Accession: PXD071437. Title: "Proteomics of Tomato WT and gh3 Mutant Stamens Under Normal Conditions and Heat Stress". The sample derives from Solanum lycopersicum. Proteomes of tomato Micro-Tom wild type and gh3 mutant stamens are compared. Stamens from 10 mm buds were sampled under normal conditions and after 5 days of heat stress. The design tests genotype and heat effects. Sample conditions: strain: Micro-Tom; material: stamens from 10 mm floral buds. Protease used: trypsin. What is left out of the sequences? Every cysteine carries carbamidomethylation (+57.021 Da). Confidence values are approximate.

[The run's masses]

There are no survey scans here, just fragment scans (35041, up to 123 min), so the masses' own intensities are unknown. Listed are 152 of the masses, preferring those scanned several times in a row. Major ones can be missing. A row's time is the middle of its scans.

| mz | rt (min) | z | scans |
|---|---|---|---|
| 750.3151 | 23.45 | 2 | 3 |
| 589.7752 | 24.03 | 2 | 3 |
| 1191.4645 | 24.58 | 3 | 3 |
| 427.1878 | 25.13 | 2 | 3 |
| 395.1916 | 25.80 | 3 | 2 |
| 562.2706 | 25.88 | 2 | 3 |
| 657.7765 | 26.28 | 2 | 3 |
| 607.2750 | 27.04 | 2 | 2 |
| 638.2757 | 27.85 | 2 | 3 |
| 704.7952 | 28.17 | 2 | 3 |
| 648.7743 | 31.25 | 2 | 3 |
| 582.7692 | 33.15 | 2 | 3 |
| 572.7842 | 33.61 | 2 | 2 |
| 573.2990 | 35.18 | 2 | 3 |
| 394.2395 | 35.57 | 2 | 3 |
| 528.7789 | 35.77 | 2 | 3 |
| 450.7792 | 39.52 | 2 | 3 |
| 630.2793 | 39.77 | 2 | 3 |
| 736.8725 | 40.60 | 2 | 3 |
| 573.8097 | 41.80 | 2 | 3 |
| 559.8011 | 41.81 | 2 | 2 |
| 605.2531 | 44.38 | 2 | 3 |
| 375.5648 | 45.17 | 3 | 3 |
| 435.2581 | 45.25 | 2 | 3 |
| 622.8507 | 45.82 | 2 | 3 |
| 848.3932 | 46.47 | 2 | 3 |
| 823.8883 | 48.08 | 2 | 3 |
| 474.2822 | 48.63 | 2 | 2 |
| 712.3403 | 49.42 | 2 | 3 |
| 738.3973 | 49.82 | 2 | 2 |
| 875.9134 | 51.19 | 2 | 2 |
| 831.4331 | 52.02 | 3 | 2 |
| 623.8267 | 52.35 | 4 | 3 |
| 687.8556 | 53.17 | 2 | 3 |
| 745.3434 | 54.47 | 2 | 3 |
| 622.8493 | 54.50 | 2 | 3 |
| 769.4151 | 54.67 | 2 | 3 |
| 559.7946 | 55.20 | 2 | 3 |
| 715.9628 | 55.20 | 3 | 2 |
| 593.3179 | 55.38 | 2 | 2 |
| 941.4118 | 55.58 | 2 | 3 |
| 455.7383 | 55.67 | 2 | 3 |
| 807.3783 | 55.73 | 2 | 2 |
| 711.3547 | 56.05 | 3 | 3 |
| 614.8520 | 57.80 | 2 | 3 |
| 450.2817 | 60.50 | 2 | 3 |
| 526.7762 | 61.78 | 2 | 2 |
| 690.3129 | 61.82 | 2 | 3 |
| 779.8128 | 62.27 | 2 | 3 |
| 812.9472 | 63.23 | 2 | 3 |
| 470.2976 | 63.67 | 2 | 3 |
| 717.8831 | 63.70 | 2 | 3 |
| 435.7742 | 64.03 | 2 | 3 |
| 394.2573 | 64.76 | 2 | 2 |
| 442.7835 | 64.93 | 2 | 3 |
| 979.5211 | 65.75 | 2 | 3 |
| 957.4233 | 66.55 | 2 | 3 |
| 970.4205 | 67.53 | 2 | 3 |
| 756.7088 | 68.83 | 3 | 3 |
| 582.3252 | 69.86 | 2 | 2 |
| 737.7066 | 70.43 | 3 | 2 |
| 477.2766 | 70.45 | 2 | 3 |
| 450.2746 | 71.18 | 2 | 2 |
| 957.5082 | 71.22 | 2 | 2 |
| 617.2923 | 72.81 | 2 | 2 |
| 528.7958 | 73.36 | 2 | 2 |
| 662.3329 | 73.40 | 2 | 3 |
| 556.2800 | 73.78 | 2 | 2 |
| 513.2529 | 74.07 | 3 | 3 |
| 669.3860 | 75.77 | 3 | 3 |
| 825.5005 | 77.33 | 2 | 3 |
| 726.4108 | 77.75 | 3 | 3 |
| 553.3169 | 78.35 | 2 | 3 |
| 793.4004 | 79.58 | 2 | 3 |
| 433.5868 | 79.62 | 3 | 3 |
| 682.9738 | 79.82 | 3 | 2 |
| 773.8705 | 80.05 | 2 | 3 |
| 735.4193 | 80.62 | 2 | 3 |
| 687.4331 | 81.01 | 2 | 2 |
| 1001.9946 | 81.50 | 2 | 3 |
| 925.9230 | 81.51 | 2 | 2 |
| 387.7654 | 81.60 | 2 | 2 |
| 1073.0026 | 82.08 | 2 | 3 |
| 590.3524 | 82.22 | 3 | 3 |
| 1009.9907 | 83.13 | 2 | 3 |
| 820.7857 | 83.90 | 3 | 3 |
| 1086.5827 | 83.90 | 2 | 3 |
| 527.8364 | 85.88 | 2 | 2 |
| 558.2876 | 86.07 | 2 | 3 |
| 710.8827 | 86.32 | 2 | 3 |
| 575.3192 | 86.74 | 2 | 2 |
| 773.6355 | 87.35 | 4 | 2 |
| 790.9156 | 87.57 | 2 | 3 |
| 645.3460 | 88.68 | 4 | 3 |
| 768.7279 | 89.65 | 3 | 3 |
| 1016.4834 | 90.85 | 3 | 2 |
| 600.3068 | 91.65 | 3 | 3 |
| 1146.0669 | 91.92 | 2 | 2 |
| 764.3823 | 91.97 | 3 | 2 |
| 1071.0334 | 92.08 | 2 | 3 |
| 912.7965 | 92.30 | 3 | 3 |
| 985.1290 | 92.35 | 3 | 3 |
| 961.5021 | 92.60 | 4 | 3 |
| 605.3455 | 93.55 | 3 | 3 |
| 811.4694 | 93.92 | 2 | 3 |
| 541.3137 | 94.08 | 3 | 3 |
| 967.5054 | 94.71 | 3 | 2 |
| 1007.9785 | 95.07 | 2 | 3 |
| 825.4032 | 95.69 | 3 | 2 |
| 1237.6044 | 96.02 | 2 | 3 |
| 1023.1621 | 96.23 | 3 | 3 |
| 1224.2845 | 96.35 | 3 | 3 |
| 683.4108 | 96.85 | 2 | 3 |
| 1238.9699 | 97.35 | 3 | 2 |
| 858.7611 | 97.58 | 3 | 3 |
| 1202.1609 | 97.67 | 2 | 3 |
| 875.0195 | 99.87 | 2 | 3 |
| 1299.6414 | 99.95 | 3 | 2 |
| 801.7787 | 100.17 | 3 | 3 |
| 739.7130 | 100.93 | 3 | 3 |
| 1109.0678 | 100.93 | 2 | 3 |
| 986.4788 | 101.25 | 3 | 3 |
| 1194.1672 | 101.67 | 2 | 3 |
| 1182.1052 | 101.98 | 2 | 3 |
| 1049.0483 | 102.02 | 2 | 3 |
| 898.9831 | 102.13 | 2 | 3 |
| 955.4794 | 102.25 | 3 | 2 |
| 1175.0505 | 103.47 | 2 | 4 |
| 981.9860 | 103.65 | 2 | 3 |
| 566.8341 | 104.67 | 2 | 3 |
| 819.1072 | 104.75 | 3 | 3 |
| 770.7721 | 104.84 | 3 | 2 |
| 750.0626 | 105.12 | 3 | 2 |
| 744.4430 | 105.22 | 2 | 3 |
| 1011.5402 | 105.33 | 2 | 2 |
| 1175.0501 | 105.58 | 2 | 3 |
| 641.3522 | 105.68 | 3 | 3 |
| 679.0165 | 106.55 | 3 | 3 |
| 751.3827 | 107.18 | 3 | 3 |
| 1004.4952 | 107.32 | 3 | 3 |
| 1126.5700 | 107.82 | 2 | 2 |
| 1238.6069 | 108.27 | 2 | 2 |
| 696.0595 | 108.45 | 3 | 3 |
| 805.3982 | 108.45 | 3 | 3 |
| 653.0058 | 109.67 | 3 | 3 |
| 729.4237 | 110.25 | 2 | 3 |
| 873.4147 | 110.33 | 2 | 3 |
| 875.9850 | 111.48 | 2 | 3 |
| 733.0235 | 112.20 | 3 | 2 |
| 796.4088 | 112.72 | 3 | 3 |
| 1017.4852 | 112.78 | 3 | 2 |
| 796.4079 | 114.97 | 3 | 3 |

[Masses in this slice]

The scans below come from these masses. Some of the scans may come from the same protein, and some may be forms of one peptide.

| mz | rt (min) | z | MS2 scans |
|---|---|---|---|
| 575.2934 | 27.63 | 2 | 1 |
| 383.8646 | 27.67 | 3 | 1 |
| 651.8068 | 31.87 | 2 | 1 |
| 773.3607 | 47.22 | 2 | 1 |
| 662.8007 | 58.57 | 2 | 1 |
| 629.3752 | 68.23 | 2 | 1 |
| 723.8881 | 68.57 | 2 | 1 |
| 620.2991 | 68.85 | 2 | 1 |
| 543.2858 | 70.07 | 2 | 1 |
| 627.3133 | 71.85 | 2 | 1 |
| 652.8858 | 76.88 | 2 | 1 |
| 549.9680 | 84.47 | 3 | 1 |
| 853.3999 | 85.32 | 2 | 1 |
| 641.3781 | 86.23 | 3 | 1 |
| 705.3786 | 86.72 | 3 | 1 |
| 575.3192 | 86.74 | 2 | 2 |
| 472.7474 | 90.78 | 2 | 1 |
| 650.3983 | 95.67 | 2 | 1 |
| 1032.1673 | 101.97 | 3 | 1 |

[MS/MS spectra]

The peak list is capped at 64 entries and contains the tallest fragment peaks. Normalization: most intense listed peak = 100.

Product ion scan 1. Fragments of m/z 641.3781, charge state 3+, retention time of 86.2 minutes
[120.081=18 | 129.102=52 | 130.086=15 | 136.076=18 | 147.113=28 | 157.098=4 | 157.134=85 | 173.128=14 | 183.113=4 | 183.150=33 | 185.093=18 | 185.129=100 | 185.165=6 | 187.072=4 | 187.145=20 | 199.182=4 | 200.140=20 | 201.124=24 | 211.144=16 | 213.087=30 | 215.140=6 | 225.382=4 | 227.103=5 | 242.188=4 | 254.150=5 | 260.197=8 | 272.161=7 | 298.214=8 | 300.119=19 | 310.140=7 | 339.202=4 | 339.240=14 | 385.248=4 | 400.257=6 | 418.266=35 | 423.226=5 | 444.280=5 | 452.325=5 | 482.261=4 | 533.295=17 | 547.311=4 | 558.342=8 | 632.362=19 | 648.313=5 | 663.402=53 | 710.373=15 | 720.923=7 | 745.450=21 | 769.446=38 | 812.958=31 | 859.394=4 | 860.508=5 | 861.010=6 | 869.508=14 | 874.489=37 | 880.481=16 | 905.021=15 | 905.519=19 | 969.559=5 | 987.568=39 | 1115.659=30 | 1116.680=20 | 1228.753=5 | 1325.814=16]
Identified fragments: 147.113 y(1) +K, 260.197 y(2) +I, 418.266 y(4) +GT, 533.295 y(5) +D, 632.362 y(6) +V, 745.450 y(7) +L, 874.489 y(8) +E, 987.568 y(9) +I, 1115.659 y(10) +K, 558.342 y(10) 2+, 1228.753 y(11) +I, 1325.814 y(12) +P, 663.402 y(12) 2+, 720.923 y(13) 2+ +D, 769.446 y(14) 2+ +P, 812.958 y(15) 2+ +S, 869.508 y(16) 2+ +L, 905.021 y(17) 2+ +A, 185.129 b(2) +LA, 298.214 b(3) +L, 385.248 b(4) +S, 129.102 y(1)-H2O, 130.086 y(1)-NH3, 242.188 y(2)-H2O, 400.257 y(4)-H2O, 201.124 y(4)-NH3 2+, 969.559 y(9)-H2O, 860.508 y(16)-H2O 2+, 157.134 a(2), 157.098 int. SP-CO, 183.150 int. PI-CO, 185.093 int. SP, 187.145 int. TI-CO, 211.144 int. PI, 213.087 int. PD, 215.140 int. TI, 254.150 int. ALS-H2O, 272.161 int. ALS, 300.119 int. SPD, 310.140 int. PDP, 339.240 int. PIK, 423.226 int. PDPI, 452.325 int. PIKI, 861.010 y(16)-H2O 2+ iso1, 905.519 y(17) 2+ iso1
Match: LALSPDPIKIELVDGTIK (prob. 99%)
Protein: threonine--tRNA ligase (LOC101257168, A0A3Q7H4V4)

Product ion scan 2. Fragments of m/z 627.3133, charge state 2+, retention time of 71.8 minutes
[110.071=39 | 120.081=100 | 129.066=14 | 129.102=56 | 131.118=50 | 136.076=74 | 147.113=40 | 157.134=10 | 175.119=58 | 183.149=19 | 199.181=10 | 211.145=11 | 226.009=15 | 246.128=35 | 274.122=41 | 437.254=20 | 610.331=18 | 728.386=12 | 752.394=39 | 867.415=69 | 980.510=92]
Identified fragments: 175.119 y(1) +R, 437.254 y(3) +YV, 752.394 y(6) +SLD, 867.415 y(7) +D, 980.510 y(8) +L, 274.122 b(2) +LC, 246.128 a(2), 136.076 imm(Y)
Match: LCLDSLDYVR (prob. 99%)
Protein: a variant or close relative of PCI domain-containing protein (LOC101263403, A0A3Q7G5A7)

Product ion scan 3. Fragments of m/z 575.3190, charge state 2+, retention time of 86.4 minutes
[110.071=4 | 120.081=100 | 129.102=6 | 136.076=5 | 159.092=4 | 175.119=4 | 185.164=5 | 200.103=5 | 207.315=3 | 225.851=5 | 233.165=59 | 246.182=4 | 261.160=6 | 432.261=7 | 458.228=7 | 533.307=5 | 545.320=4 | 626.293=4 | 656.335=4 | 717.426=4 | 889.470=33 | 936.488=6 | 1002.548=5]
Identified fragments: 246.182 y(2) +VK, 432.261 y(3) +W, 533.307 y(4) +T, 717.426 y(6) +IA, 889.470 y(8) +GD, 1002.548 y(9) +L, 261.160 b(2) +FL, 129.102 y(1)-H2O, 233.165 a(2), 120.081 imm(F), 159.092 imm(W)
Match: FLGDIATWVK (prob. 99%)
Protein: a variant or close relative of threonine--tRNA ligase (LOC101257168, A0A3Q7H4V4)

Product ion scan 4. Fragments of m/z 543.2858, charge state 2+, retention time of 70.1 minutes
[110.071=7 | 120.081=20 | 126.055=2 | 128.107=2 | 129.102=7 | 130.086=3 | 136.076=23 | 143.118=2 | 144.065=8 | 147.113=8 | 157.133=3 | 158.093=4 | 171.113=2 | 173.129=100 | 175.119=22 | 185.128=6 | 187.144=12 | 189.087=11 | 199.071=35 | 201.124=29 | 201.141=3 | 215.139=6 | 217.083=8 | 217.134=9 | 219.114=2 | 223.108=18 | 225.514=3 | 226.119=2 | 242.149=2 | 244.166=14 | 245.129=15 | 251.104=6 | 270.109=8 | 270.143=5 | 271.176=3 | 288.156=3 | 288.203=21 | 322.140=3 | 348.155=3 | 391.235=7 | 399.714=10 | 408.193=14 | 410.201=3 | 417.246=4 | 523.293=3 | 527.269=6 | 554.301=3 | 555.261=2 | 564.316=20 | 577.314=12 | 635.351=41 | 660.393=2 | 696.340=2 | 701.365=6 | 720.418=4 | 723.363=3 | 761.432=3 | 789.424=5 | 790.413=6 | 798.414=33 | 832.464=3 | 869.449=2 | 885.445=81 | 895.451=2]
Identified fragments: 175.119 y(1) +R, 288.203 y(2) +L, 417.246 y(3) +E, 564.316 y(4) +F, 635.351 y(5) +A, 798.414 y(6) +Y, 399.714 y(6) 2+, 885.445 y(7) +S, 201.124 b(2) +SL, 288.156 b(3) +S, 158.093 y(1)-NH3, 271.176 y(2)-NH3, 270.143 b(3)-H2O, 173.129 a(2), 219.114 int. AF, 223.108 int. SY-CO, 251.104 int. SY, 322.140 int. SYA, 348.155 int. AFE, 120.081 imm(F), 136.076 imm(Y)
Match: SLSYAFELR (prob. 99%)
Protein: threonine--tRNA ligase (LOC101257168, A0A3Q7H4V4)

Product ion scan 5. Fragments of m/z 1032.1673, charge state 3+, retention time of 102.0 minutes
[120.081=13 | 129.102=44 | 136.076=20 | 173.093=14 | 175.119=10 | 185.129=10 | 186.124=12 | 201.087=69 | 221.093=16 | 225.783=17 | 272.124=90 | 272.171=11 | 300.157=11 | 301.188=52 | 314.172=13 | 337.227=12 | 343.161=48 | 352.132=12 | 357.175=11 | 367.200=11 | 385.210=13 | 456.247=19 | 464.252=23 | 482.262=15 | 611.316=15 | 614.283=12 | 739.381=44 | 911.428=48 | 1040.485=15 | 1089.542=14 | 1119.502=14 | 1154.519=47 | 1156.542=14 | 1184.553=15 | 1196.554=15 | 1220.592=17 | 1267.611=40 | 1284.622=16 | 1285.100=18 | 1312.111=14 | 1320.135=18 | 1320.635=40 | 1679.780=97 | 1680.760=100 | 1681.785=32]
Identified fragments: 301.188 y(3) +GPK, 464.252 y(4) +Y, 611.316 y(5) +F, 739.381 y(7) +GA, 911.428 y(9) +GD, 1040.485 y(10) +E, 1154.519 y(11) +N, 1267.611 y(12) +I, 1679.780 y(15) +PWE, 1184.553 y(21) 2+, 1284.622 y(23) 2+ +EA, 1320.135 y(24) 2+ +A, 201.087 b(2) +AE, 272.124 b(3) +A, 343.161 b(4) +A, 456.247 b(5) +L, 129.102 y(1)-H2O, 1119.502 y(20)-NH3 2+, 173.093 a(2), 185.129 int. AL, 186.124 int. GK, 221.093 int. YG, 314.172 int. LAE, 357.175 int. LNE, 385.210 int. EAAL, 120.081 imm(F), 136.076 imm(Y), 1320.635 y(24) 2+ iso1
Match: AEAALAEALNEFGKPWEINEGDGAFYGPK (prob. 99%)
Protein: threonine--tRNA ligase (LOC101257168, A0A3Q7H4V4)

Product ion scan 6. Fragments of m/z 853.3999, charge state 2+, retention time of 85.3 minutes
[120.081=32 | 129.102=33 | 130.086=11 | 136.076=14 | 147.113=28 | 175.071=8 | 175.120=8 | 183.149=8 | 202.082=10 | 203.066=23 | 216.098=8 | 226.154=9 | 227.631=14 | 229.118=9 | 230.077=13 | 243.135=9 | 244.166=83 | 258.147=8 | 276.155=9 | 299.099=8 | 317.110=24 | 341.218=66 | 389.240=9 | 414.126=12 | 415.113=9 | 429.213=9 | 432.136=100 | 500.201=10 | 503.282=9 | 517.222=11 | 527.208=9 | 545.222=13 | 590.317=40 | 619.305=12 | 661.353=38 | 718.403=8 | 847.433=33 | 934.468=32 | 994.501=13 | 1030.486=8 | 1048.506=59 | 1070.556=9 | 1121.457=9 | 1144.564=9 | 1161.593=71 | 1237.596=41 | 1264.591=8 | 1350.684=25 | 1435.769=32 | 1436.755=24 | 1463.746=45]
Identified fragments: 147.113 y(1) +K, 276.155 y(2) +E, 389.240 y(3) +L, 503.282 y(4) +N, 590.317 y(5) +S, 661.353 y(6) +A, 847.433 y(7) +W, 934.468 y(8) +S, 1048.506 y(9) +N, 1161.593 y(10) +L, 203.066 b(2) +DS, 317.110 b(3) +N, 432.136 b(4) +D, 545.222 b(5) +I, 129.102 y(1)-H2O, 130.086 y(1)-NH3, 258.147 y(2)-H2O, 1030.486 y(9)-H2O, 1144.564 y(10)-NH3, 299.099 b(3)-H2O, 414.126 b(4)-H2O, 415.113 b(4)-NH3, 527.208 b(5)-H2O, 175.071 a(2), 517.222 a(5), 202.082 int. SN, 229.118 int. DI, 230.077 int. ND, 243.135 int. LE, 341.218 int. ILN
Match: DSNDILNSWASNLEK (prob. 90%)
Protein: PCI domain-containing protein (LOC101263403, A0A3Q7G5A7)

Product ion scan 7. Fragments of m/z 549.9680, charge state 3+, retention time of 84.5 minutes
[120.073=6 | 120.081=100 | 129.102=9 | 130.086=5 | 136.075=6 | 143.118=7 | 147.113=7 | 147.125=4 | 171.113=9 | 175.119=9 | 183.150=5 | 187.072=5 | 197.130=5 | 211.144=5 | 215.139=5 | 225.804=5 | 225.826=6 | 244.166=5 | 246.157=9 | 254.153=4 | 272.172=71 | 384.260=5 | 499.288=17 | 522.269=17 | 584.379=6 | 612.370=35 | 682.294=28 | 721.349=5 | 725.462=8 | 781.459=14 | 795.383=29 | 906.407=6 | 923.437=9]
Identified fragments: 175.119 y(1) +R, 246.157 y(2) +A, 522.269 y(4) +FE, 682.294 y(5) +C, 795.383 y(6) +L, 923.437 y(7) +Q, 384.260 b(4), 499.288 b(5) +D, 612.370 b(6) +I, 725.462 b(7) +L, 906.407 y(7)-NH3, 254.153 b(3)-NH3, 584.379 a(6), 120.081 imm(F)
Match: KAAIDILQLCFEAR (prob. 99%)
Protein: PCI domain-containing protein (LOC101263403, A0A3Q7G5A7)

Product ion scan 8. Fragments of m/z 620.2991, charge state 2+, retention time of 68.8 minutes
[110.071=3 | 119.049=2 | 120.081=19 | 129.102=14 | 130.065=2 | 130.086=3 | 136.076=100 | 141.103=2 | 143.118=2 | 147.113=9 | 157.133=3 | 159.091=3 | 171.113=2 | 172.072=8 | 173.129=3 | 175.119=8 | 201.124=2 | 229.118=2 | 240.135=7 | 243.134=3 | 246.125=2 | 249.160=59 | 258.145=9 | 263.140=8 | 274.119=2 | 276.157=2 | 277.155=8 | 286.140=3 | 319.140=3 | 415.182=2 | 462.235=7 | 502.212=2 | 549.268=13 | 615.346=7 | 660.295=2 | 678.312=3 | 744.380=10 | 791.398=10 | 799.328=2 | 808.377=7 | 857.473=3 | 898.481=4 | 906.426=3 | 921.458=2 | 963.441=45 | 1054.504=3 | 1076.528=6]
Identified fragments: 147.113 y(1) +K, 276.157 y(2) +E, 462.235 y(3) +W, 549.268 y(4) +S, 678.312 y(5) +E, 791.398 y(6) +L, 906.426 y(7) +D, 963.441 y(8) +G, 1076.528 y(9) +L, 277.155 b(2) +YL, 129.102 y(1)-H2O, 130.086 y(1)-NH3, 258.145 y(2)-H2O, 660.295 y(5)-H2O, 249.160 a(2), 143.118 int. LG-CO, 171.113 int. LG, 201.124 int. DL-CO, 229.118 int. DL, 243.134 int. LE, 246.125 int. SW-CO, 274.119 int. SW, 286.140 int. LGD, 415.182 int. GDLE, 136.076 imm(Y), 159.091 imm(W)
Match: YLGDLESWEK (prob. 99%)
Protein: threonine--tRNA ligase (LOC101257168, A0A3Q7H4V4)

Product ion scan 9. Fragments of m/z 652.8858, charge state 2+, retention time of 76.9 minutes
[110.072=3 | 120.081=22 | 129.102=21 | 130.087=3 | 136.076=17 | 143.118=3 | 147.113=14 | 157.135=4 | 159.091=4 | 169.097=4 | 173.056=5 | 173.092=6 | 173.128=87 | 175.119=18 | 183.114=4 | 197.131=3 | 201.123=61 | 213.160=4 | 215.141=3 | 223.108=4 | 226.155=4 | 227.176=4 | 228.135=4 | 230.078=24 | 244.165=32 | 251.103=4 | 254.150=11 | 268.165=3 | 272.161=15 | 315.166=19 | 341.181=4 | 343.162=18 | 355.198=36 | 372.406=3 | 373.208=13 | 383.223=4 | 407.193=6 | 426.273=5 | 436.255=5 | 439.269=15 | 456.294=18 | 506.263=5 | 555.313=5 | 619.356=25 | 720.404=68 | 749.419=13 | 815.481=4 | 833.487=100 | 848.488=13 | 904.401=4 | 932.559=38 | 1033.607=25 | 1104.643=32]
Identified fragments: 175.119 y(1) +R, 456.294 y(4) +PAI, 619.356 y(5) +Y, 720.404 y(6) +T, 833.487 y(7) +L, 932.559 y(8) +V, 1033.607 y(9) +T, 1104.643 y(10) +A, 201.123 b(2) +SI, 272.161 b(3) +A, 373.208 b(4) +T, 439.269 y(4)-NH3, 815.481 y(7)-H2O, 183.114 b(2)-H2O, 254.150 b(3)-H2O, 355.198 b(4)-H2O, 173.128 a(2), 244.165 a(3), 169.097 int. PA, 173.092 int. AT, 197.131 int. LT-H2O, 213.160 int. VL, 215.141 int. LT, 136.076 imm(Y)
Match: SIATVLTYPAIR (prob. 90%)
Protein: Peroxisomal adenine nucleotide carrier 1 (A0A3Q7EN55)

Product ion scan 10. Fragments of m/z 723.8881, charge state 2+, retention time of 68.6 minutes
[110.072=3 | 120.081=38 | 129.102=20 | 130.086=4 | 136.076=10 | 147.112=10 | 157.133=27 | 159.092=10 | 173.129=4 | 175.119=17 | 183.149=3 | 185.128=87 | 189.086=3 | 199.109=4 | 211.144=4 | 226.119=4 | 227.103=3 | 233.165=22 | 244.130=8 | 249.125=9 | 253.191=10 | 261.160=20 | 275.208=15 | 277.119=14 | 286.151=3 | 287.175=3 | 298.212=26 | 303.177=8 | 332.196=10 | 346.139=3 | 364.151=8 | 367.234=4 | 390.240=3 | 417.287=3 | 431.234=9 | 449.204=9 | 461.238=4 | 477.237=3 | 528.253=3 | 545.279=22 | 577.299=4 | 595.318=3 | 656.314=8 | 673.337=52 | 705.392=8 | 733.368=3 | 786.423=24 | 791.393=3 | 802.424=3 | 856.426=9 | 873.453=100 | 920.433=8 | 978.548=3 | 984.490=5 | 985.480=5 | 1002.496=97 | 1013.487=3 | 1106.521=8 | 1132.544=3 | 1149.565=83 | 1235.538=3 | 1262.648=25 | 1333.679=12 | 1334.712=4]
Identified fragments: 175.119 y(1) +R, 303.177 y(2) +Q, 431.234 y(3) +Q, 545.279 y(4) +N, 673.337 y(5) +Q, 786.423 y(6) +I, 873.453 y(7) +S, 1002.496 y(8) +E, 1149.565 y(9) +F, 1262.648 y(10) +L, 1333.679 y(11) +A, 185.128 b(2) +IA, 298.212 b(3) +L, 286.151 y(2)-NH3, 528.253 y(4)-NH3, 656.314 y(5)-NH3, 856.426 y(7)-NH3, 984.490 y(8)-H2O, 1132.544 y(9)-NH3, 157.133 a(2), 233.165 int. LF-CO, 249.125 int. FE-CO, 261.160 int. LF, 277.119 int. FE, 332.196 int. ALF, 346.139 int. FES-H2O, 364.151 int. FES, 461.238 int. ALFE, 477.237 int. LFES, 120.081 imm(F)
Match: IALFESIQNQQR (prob. 99%)
Protein: threonine--tRNA ligase (LOC101257168, A0A3Q7H4V4)

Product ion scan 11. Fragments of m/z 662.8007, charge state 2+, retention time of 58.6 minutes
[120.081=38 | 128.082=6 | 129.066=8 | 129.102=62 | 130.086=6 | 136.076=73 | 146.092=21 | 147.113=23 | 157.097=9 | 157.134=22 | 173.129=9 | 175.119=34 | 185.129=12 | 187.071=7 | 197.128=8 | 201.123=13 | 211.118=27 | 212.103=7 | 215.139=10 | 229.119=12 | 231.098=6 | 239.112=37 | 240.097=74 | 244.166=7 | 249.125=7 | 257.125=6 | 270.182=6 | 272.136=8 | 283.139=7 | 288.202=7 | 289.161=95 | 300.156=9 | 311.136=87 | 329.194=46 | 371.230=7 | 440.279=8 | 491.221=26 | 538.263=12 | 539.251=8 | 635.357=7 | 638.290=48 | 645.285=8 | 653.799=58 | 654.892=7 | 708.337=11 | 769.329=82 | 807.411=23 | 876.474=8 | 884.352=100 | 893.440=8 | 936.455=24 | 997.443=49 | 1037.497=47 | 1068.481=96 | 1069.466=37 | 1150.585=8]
Identified fragments: 175.119 y(1) +R, 289.161 y(2) +N, 491.221 y(4) +SD, 638.290 y(5) +F, 769.329 y(6) +M, 884.352 y(7) +D, 997.443 y(8) +L, 1068.481 y(9) +A, 257.125 b(2) +QQ, 272.136 y(2)-NH3, 239.112 b(2)-H2O, 240.097 b(2)-NH3, 311.136 b(3)-NH3, 538.263 b(5)-H2O, 539.251 b(5)-NH3, 653.799 prec-H2O 2+, 157.134 int. AL-CO, 185.129 int. AL, 201.123 int. LD-CO, 229.119 int. LD, 300.156 int. ALD, 120.081 imm(F)
Match: QQALDMFSDNR (prob. 99%)
Protein: threonine--tRNA ligase (LOC101257168, A0A3Q7H4V4)

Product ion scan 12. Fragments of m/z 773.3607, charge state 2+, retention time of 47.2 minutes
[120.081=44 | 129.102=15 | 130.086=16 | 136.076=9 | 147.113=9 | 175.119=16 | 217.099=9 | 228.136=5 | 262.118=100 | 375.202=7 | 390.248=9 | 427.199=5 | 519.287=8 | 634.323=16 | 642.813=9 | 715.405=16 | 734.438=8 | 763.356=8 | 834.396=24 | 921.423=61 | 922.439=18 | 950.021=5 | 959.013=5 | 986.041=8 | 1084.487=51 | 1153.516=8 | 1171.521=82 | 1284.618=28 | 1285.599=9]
Identified fragments: 175.119 y(1) +R, 390.248 y(3) +SK, 519.287 y(4) +E, 634.323 y(5) +D, 763.356 y(6) +E, 834.396 y(7) +A, 921.423 y(8) +S, 1084.487 y(9) +Y, 1171.521 y(10) +S, 1284.618 y(11) +L, 642.813 y(11) 2+, 262.118 b(2) +FN, 375.202 b(3) +L, 1153.516 y(10)-H2O, 228.136 int. NL, 120.081 imm(F), 136.076 imm(Y)
Match: FNLSYSAEDESKR (prob. 99%)
Protein: threonine--tRNA ligase (LOC101257168, A0A3Q7H4V4)

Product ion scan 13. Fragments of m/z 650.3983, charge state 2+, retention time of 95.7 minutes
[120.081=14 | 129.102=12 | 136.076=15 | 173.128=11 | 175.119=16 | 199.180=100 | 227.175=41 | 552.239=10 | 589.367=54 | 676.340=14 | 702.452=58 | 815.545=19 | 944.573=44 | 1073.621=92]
Identified fragments: 175.119 y(1) +R, 589.367 y(5), 702.452 y(6) +I, 944.573 y(8) +EL, 1073.621 y(9) +E, 227.175 b(2) +II, 199.180 a(2)
Match: IIEELITVITR (prob. 99%)
Protein: Prenylcysteine lyase domain-containing protein (LOC101250000, A0A3Q7JBK4)

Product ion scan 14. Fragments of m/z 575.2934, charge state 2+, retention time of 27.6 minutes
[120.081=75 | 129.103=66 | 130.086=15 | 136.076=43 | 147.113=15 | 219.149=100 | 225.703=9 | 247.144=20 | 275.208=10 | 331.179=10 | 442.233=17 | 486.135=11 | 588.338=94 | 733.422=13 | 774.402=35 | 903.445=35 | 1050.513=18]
Identified fragments: 147.113 y(1) +K, 588.338 y(5), 774.402 y(7) +AD, 903.445 y(8) +E, 1050.513 y(9) +F, 247.144 b(2) +VF, 129.103 y(1)-H2O, 130.086 y(1)-NH3, 219.149 a(2), 442.233 int. PSKE, 120.081 imm(F)
Match: VFEADPSKEK (prob. 98%)
Protein: PCI domain-containing protein (LOC101263403, A0A3Q7G5A7)

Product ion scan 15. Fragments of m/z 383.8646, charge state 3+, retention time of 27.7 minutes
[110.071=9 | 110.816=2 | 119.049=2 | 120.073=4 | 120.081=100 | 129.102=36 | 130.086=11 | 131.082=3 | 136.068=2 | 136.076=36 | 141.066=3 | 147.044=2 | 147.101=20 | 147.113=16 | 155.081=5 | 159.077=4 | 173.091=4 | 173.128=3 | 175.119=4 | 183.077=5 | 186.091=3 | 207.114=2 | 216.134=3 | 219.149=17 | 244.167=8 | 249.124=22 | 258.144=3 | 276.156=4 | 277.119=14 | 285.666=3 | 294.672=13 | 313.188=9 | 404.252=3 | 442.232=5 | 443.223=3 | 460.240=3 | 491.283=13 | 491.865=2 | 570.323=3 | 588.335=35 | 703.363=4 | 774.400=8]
The same neutral mass as scan 14, at another charge and at about the same time. The peaks in common include that scan's y(1), y(5) and y(7).
Identified fragments: 147.113 y(1) +K, 276.156 y(2) +E, 404.252 y(3) +K, 491.283 y(4) +S, 588.335 y(5) +P, 294.672 y(5) 2+, 703.363 y(6) +D, 774.400 y(7) +A, 129.102 y(1)-H2O, 130.086 y(1)-NH3, 258.144 y(2)-H2O, 570.323 y(5)-H2O, 285.666 y(5)-H2O 2+, 443.223 y(8)-H2O 2+, 219.149 a(2), 216.134 int. SK, 249.124 int. FE-CO, 277.119 int. FE, 313.188 int. PSK, 442.232 int. PSKE, 120.081 imm(F)
Match: VFEADPSKEK (prob. 99%)
Protein: PCI domain-containing protein (LOC101263403, A0A3Q7G5A7)

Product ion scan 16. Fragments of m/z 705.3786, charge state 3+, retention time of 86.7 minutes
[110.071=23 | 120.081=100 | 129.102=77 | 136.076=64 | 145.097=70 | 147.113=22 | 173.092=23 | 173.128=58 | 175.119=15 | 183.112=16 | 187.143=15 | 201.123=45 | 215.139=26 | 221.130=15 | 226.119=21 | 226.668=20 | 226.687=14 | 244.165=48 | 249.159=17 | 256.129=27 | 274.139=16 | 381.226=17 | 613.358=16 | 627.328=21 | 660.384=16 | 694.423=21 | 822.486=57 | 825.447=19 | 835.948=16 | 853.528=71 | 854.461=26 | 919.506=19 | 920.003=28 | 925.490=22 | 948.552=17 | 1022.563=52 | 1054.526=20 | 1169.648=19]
Identified fragments: 147.113 y(1) +K, 244.165 y(2) +P, 381.226 y(3) +H, 694.423 y(6) +SIL, 822.486 y(8) +GA, 1022.563 y(10) +EA, 1169.648 y(11) +F, 173.092 b(2) +TA, 274.139 b(3) +T, 129.102 y(1)-H2O, 627.328 y(12)-NH3 2+, 256.129 b(3)-H2O, 145.097 a(2), 173.128 int. TV-CO, 183.112 int. TV-H2O, 187.143 int. TL-CO, 201.123 int. TV, 215.139 int. TL, 110.071 imm(H), 120.081 imm(F)
Match: TATVTLAGETFEAGASILHPK (prob. 90%)
Protein: Prenylcysteine lyase domain-containing protein (LOC101250000, A0A3Q7JBK4)

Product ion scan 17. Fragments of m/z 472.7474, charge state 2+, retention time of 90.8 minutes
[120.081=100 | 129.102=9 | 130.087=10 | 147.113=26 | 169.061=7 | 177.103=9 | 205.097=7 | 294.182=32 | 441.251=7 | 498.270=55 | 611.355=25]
Identified fragments: 147.113 y(1) +K, 294.182 y(2) +F, 441.251 y(3) +F, 498.270 y(4) +G, 611.355 y(5) +L, 129.102 y(1)-H2O, 130.087 y(1)-NH3, 169.061 b(2)-H2O, 177.103 int. GF-CO, 205.097 int. GF, 120.081 imm(F)
Match: EGFLGFFK (prob. 99%)
Protein: Peroxisomal adenine nucleotide carrier 1 (A0A3Q7EN55)

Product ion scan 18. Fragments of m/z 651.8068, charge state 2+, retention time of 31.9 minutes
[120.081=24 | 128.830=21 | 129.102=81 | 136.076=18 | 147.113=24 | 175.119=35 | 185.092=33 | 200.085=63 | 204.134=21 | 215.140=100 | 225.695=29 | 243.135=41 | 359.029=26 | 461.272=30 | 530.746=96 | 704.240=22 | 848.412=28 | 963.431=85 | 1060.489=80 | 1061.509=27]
Identified fragments: 147.113 y(1) +K, 204.134 y(2) +G, 461.272 y(5) +GTV, 848.412 y(8) +EEE, 963.431 y(9) +D, 1060.489 y(10) +P, 530.746 y(10) 2+, 243.135 b(2) +LE, 129.102 y(1)-H2O, 215.140 a(2)
Match: LEPDEEEGTVGK (prob. 99%)
Protein: Reticulon-like protein (HSD1, A0A3Q7EYX1)

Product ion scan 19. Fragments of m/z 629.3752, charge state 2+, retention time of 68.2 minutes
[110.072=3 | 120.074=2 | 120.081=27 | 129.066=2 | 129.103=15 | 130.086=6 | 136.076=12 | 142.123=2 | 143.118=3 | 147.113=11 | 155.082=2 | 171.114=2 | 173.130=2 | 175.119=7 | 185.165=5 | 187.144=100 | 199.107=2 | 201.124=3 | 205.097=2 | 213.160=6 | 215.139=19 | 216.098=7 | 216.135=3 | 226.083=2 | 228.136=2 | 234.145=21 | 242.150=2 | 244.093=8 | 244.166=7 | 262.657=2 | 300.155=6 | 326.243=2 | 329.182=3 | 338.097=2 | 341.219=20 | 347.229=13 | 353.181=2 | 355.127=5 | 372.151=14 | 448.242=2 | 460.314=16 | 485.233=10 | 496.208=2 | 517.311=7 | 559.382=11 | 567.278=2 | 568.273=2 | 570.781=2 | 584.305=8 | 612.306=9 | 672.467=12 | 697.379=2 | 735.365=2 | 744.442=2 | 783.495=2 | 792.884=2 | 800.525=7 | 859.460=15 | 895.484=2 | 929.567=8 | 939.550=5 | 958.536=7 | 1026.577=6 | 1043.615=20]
Identified fragments: 147.113 y(1) +K, 234.145 y(2) +S, 347.229 y(3) +L, 460.314 y(4) +L, 559.382 y(5) +V, 672.467 y(6) +I, 800.525 y(7) +Q, 929.567 y(8) +E, 1043.615 y(9) +N, 215.139 b(2) +TL, 329.182 b(3) +N, 129.103 y(1)-H2O, 130.086 y(1)-NH3, 216.135 y(2)-H2O, 783.495 y(7)-NH3, 1026.577 y(9)-NH3, 568.273 b(5)-H2O, 187.144 a(2), 173.130 int. LS-CO, 185.165 int. IV-CO, 201.124 int. LS, 213.160 int. IV, 216.098 int. NE-CO, 226.083 int. NE-H2O, 228.136 int. LN, 242.150 int. QI, 244.093 int. NE, 326.243 int. IVL, 341.219 int. QIV, 372.151 int. NEQ, 485.233 int. LNEQ
Match: TLNEQIVLLSK (prob. 99%)
Protein: PCI domain-containing protein (LOC101263403, A0A3Q7G5A7)

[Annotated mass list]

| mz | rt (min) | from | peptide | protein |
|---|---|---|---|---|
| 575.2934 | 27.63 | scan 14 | VFEADPSKEK | PCI domain-containing protein (A0A3Q7G5A7) |
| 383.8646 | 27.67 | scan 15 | VFEADPSKEK | PCI domain-containing protein (A0A3Q7G5A7) |
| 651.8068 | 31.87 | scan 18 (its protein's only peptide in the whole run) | LEPDEEEGTVGK | HSD1 (rests on one peptide) |
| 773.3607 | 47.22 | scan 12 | FNLSYSAEDESKR | threonine--tRNA ligase (A0A3Q7H4V4) |
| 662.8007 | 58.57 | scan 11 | QQALDMFSDNR | threonine--tRNA ligase (A0A3Q7H4V4) |
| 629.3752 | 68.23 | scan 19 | TLNEQIVLLSK | PCI domain-containing protein (A0A3Q7G5A7) |
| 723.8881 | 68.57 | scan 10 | IALFESIQNQQR | threonine--tRNA ligase (A0A3Q7H4V4) |
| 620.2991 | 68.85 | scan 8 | YLGDLESWEK | threonine--tRNA ligase (A0A3Q7H4V4) |
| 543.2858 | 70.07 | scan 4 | SLSYAFELR | threonine--tRNA ligase (A0A3Q7H4V4) |
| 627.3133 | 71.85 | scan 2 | LCLDSLDYVR | a variant or close relative of PCI domain-containing protein (A0A3Q7G5A7) |
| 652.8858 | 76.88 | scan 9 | SIATVLTYPAIR | Peroxisomal adenine nucleotide carrier 1 (A0A3Q7EN55) |
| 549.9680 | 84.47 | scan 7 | KAAIDILQLCFEAR | PCI domain-containing protein (A0A3Q7G5A7) |
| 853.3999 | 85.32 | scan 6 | DSNDILNSWASNLEK | PCI domain-containing protein (A0A3Q7G5A7) |
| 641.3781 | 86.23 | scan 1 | LALSPDPIKIELVDGTIK | threonine--tRNA ligase (A0A3Q7H4V4) |
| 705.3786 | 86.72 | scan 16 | TATVTLAGETFEAGASILHPK | Prenylcysteine lyase domain-containing protein (A0A3Q7JBK4) |
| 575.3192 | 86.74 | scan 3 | FLGDIATWVK | a variant or close relative of threonine--tRNA ligase (A0A3Q7H4V4) |
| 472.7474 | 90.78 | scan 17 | EGFLGFFK | Peroxisomal adenine nucleotide carrier 1 (A0A3Q7EN55) |
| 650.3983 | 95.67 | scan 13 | IIEELITVITR | Prenylcysteine lyase domain-containing protein (A0A3Q7JBK4) |
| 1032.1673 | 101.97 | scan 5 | AEAALAEALNEFGKPWEINEGDGAFYGPK | threonine--tRNA ligase (A0A3Q7H4V4) |

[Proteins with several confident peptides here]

- Scans 1, 3, 4, 5, 8, 10, 11 and 12: 8 peptides of threonine--tRNA ligase (LOC101257168, A0A3Q7H4V4) or of its close relatives.
- Scans 2, 6, 7, 14, 15 and 19: 5 peptides of PCI domain-containing protein (LOC101263403, A0A3Q7G5A7) or of its close relatives.
- Scans 9 and 17: 2 peptides of Peroxisomal adenine nucleotide carrier 1 (A0A3Q7EN55). These scans cover residues 83-94 and 129-136 of its 184 residues.
- Scans 13 and 16: 2 peptides of Prenylcysteine lyase domain-containing protein (LOC101250000, A0A3Q7JBK4). These scans cover residues 70-90 and 219-229 of its 492 residues.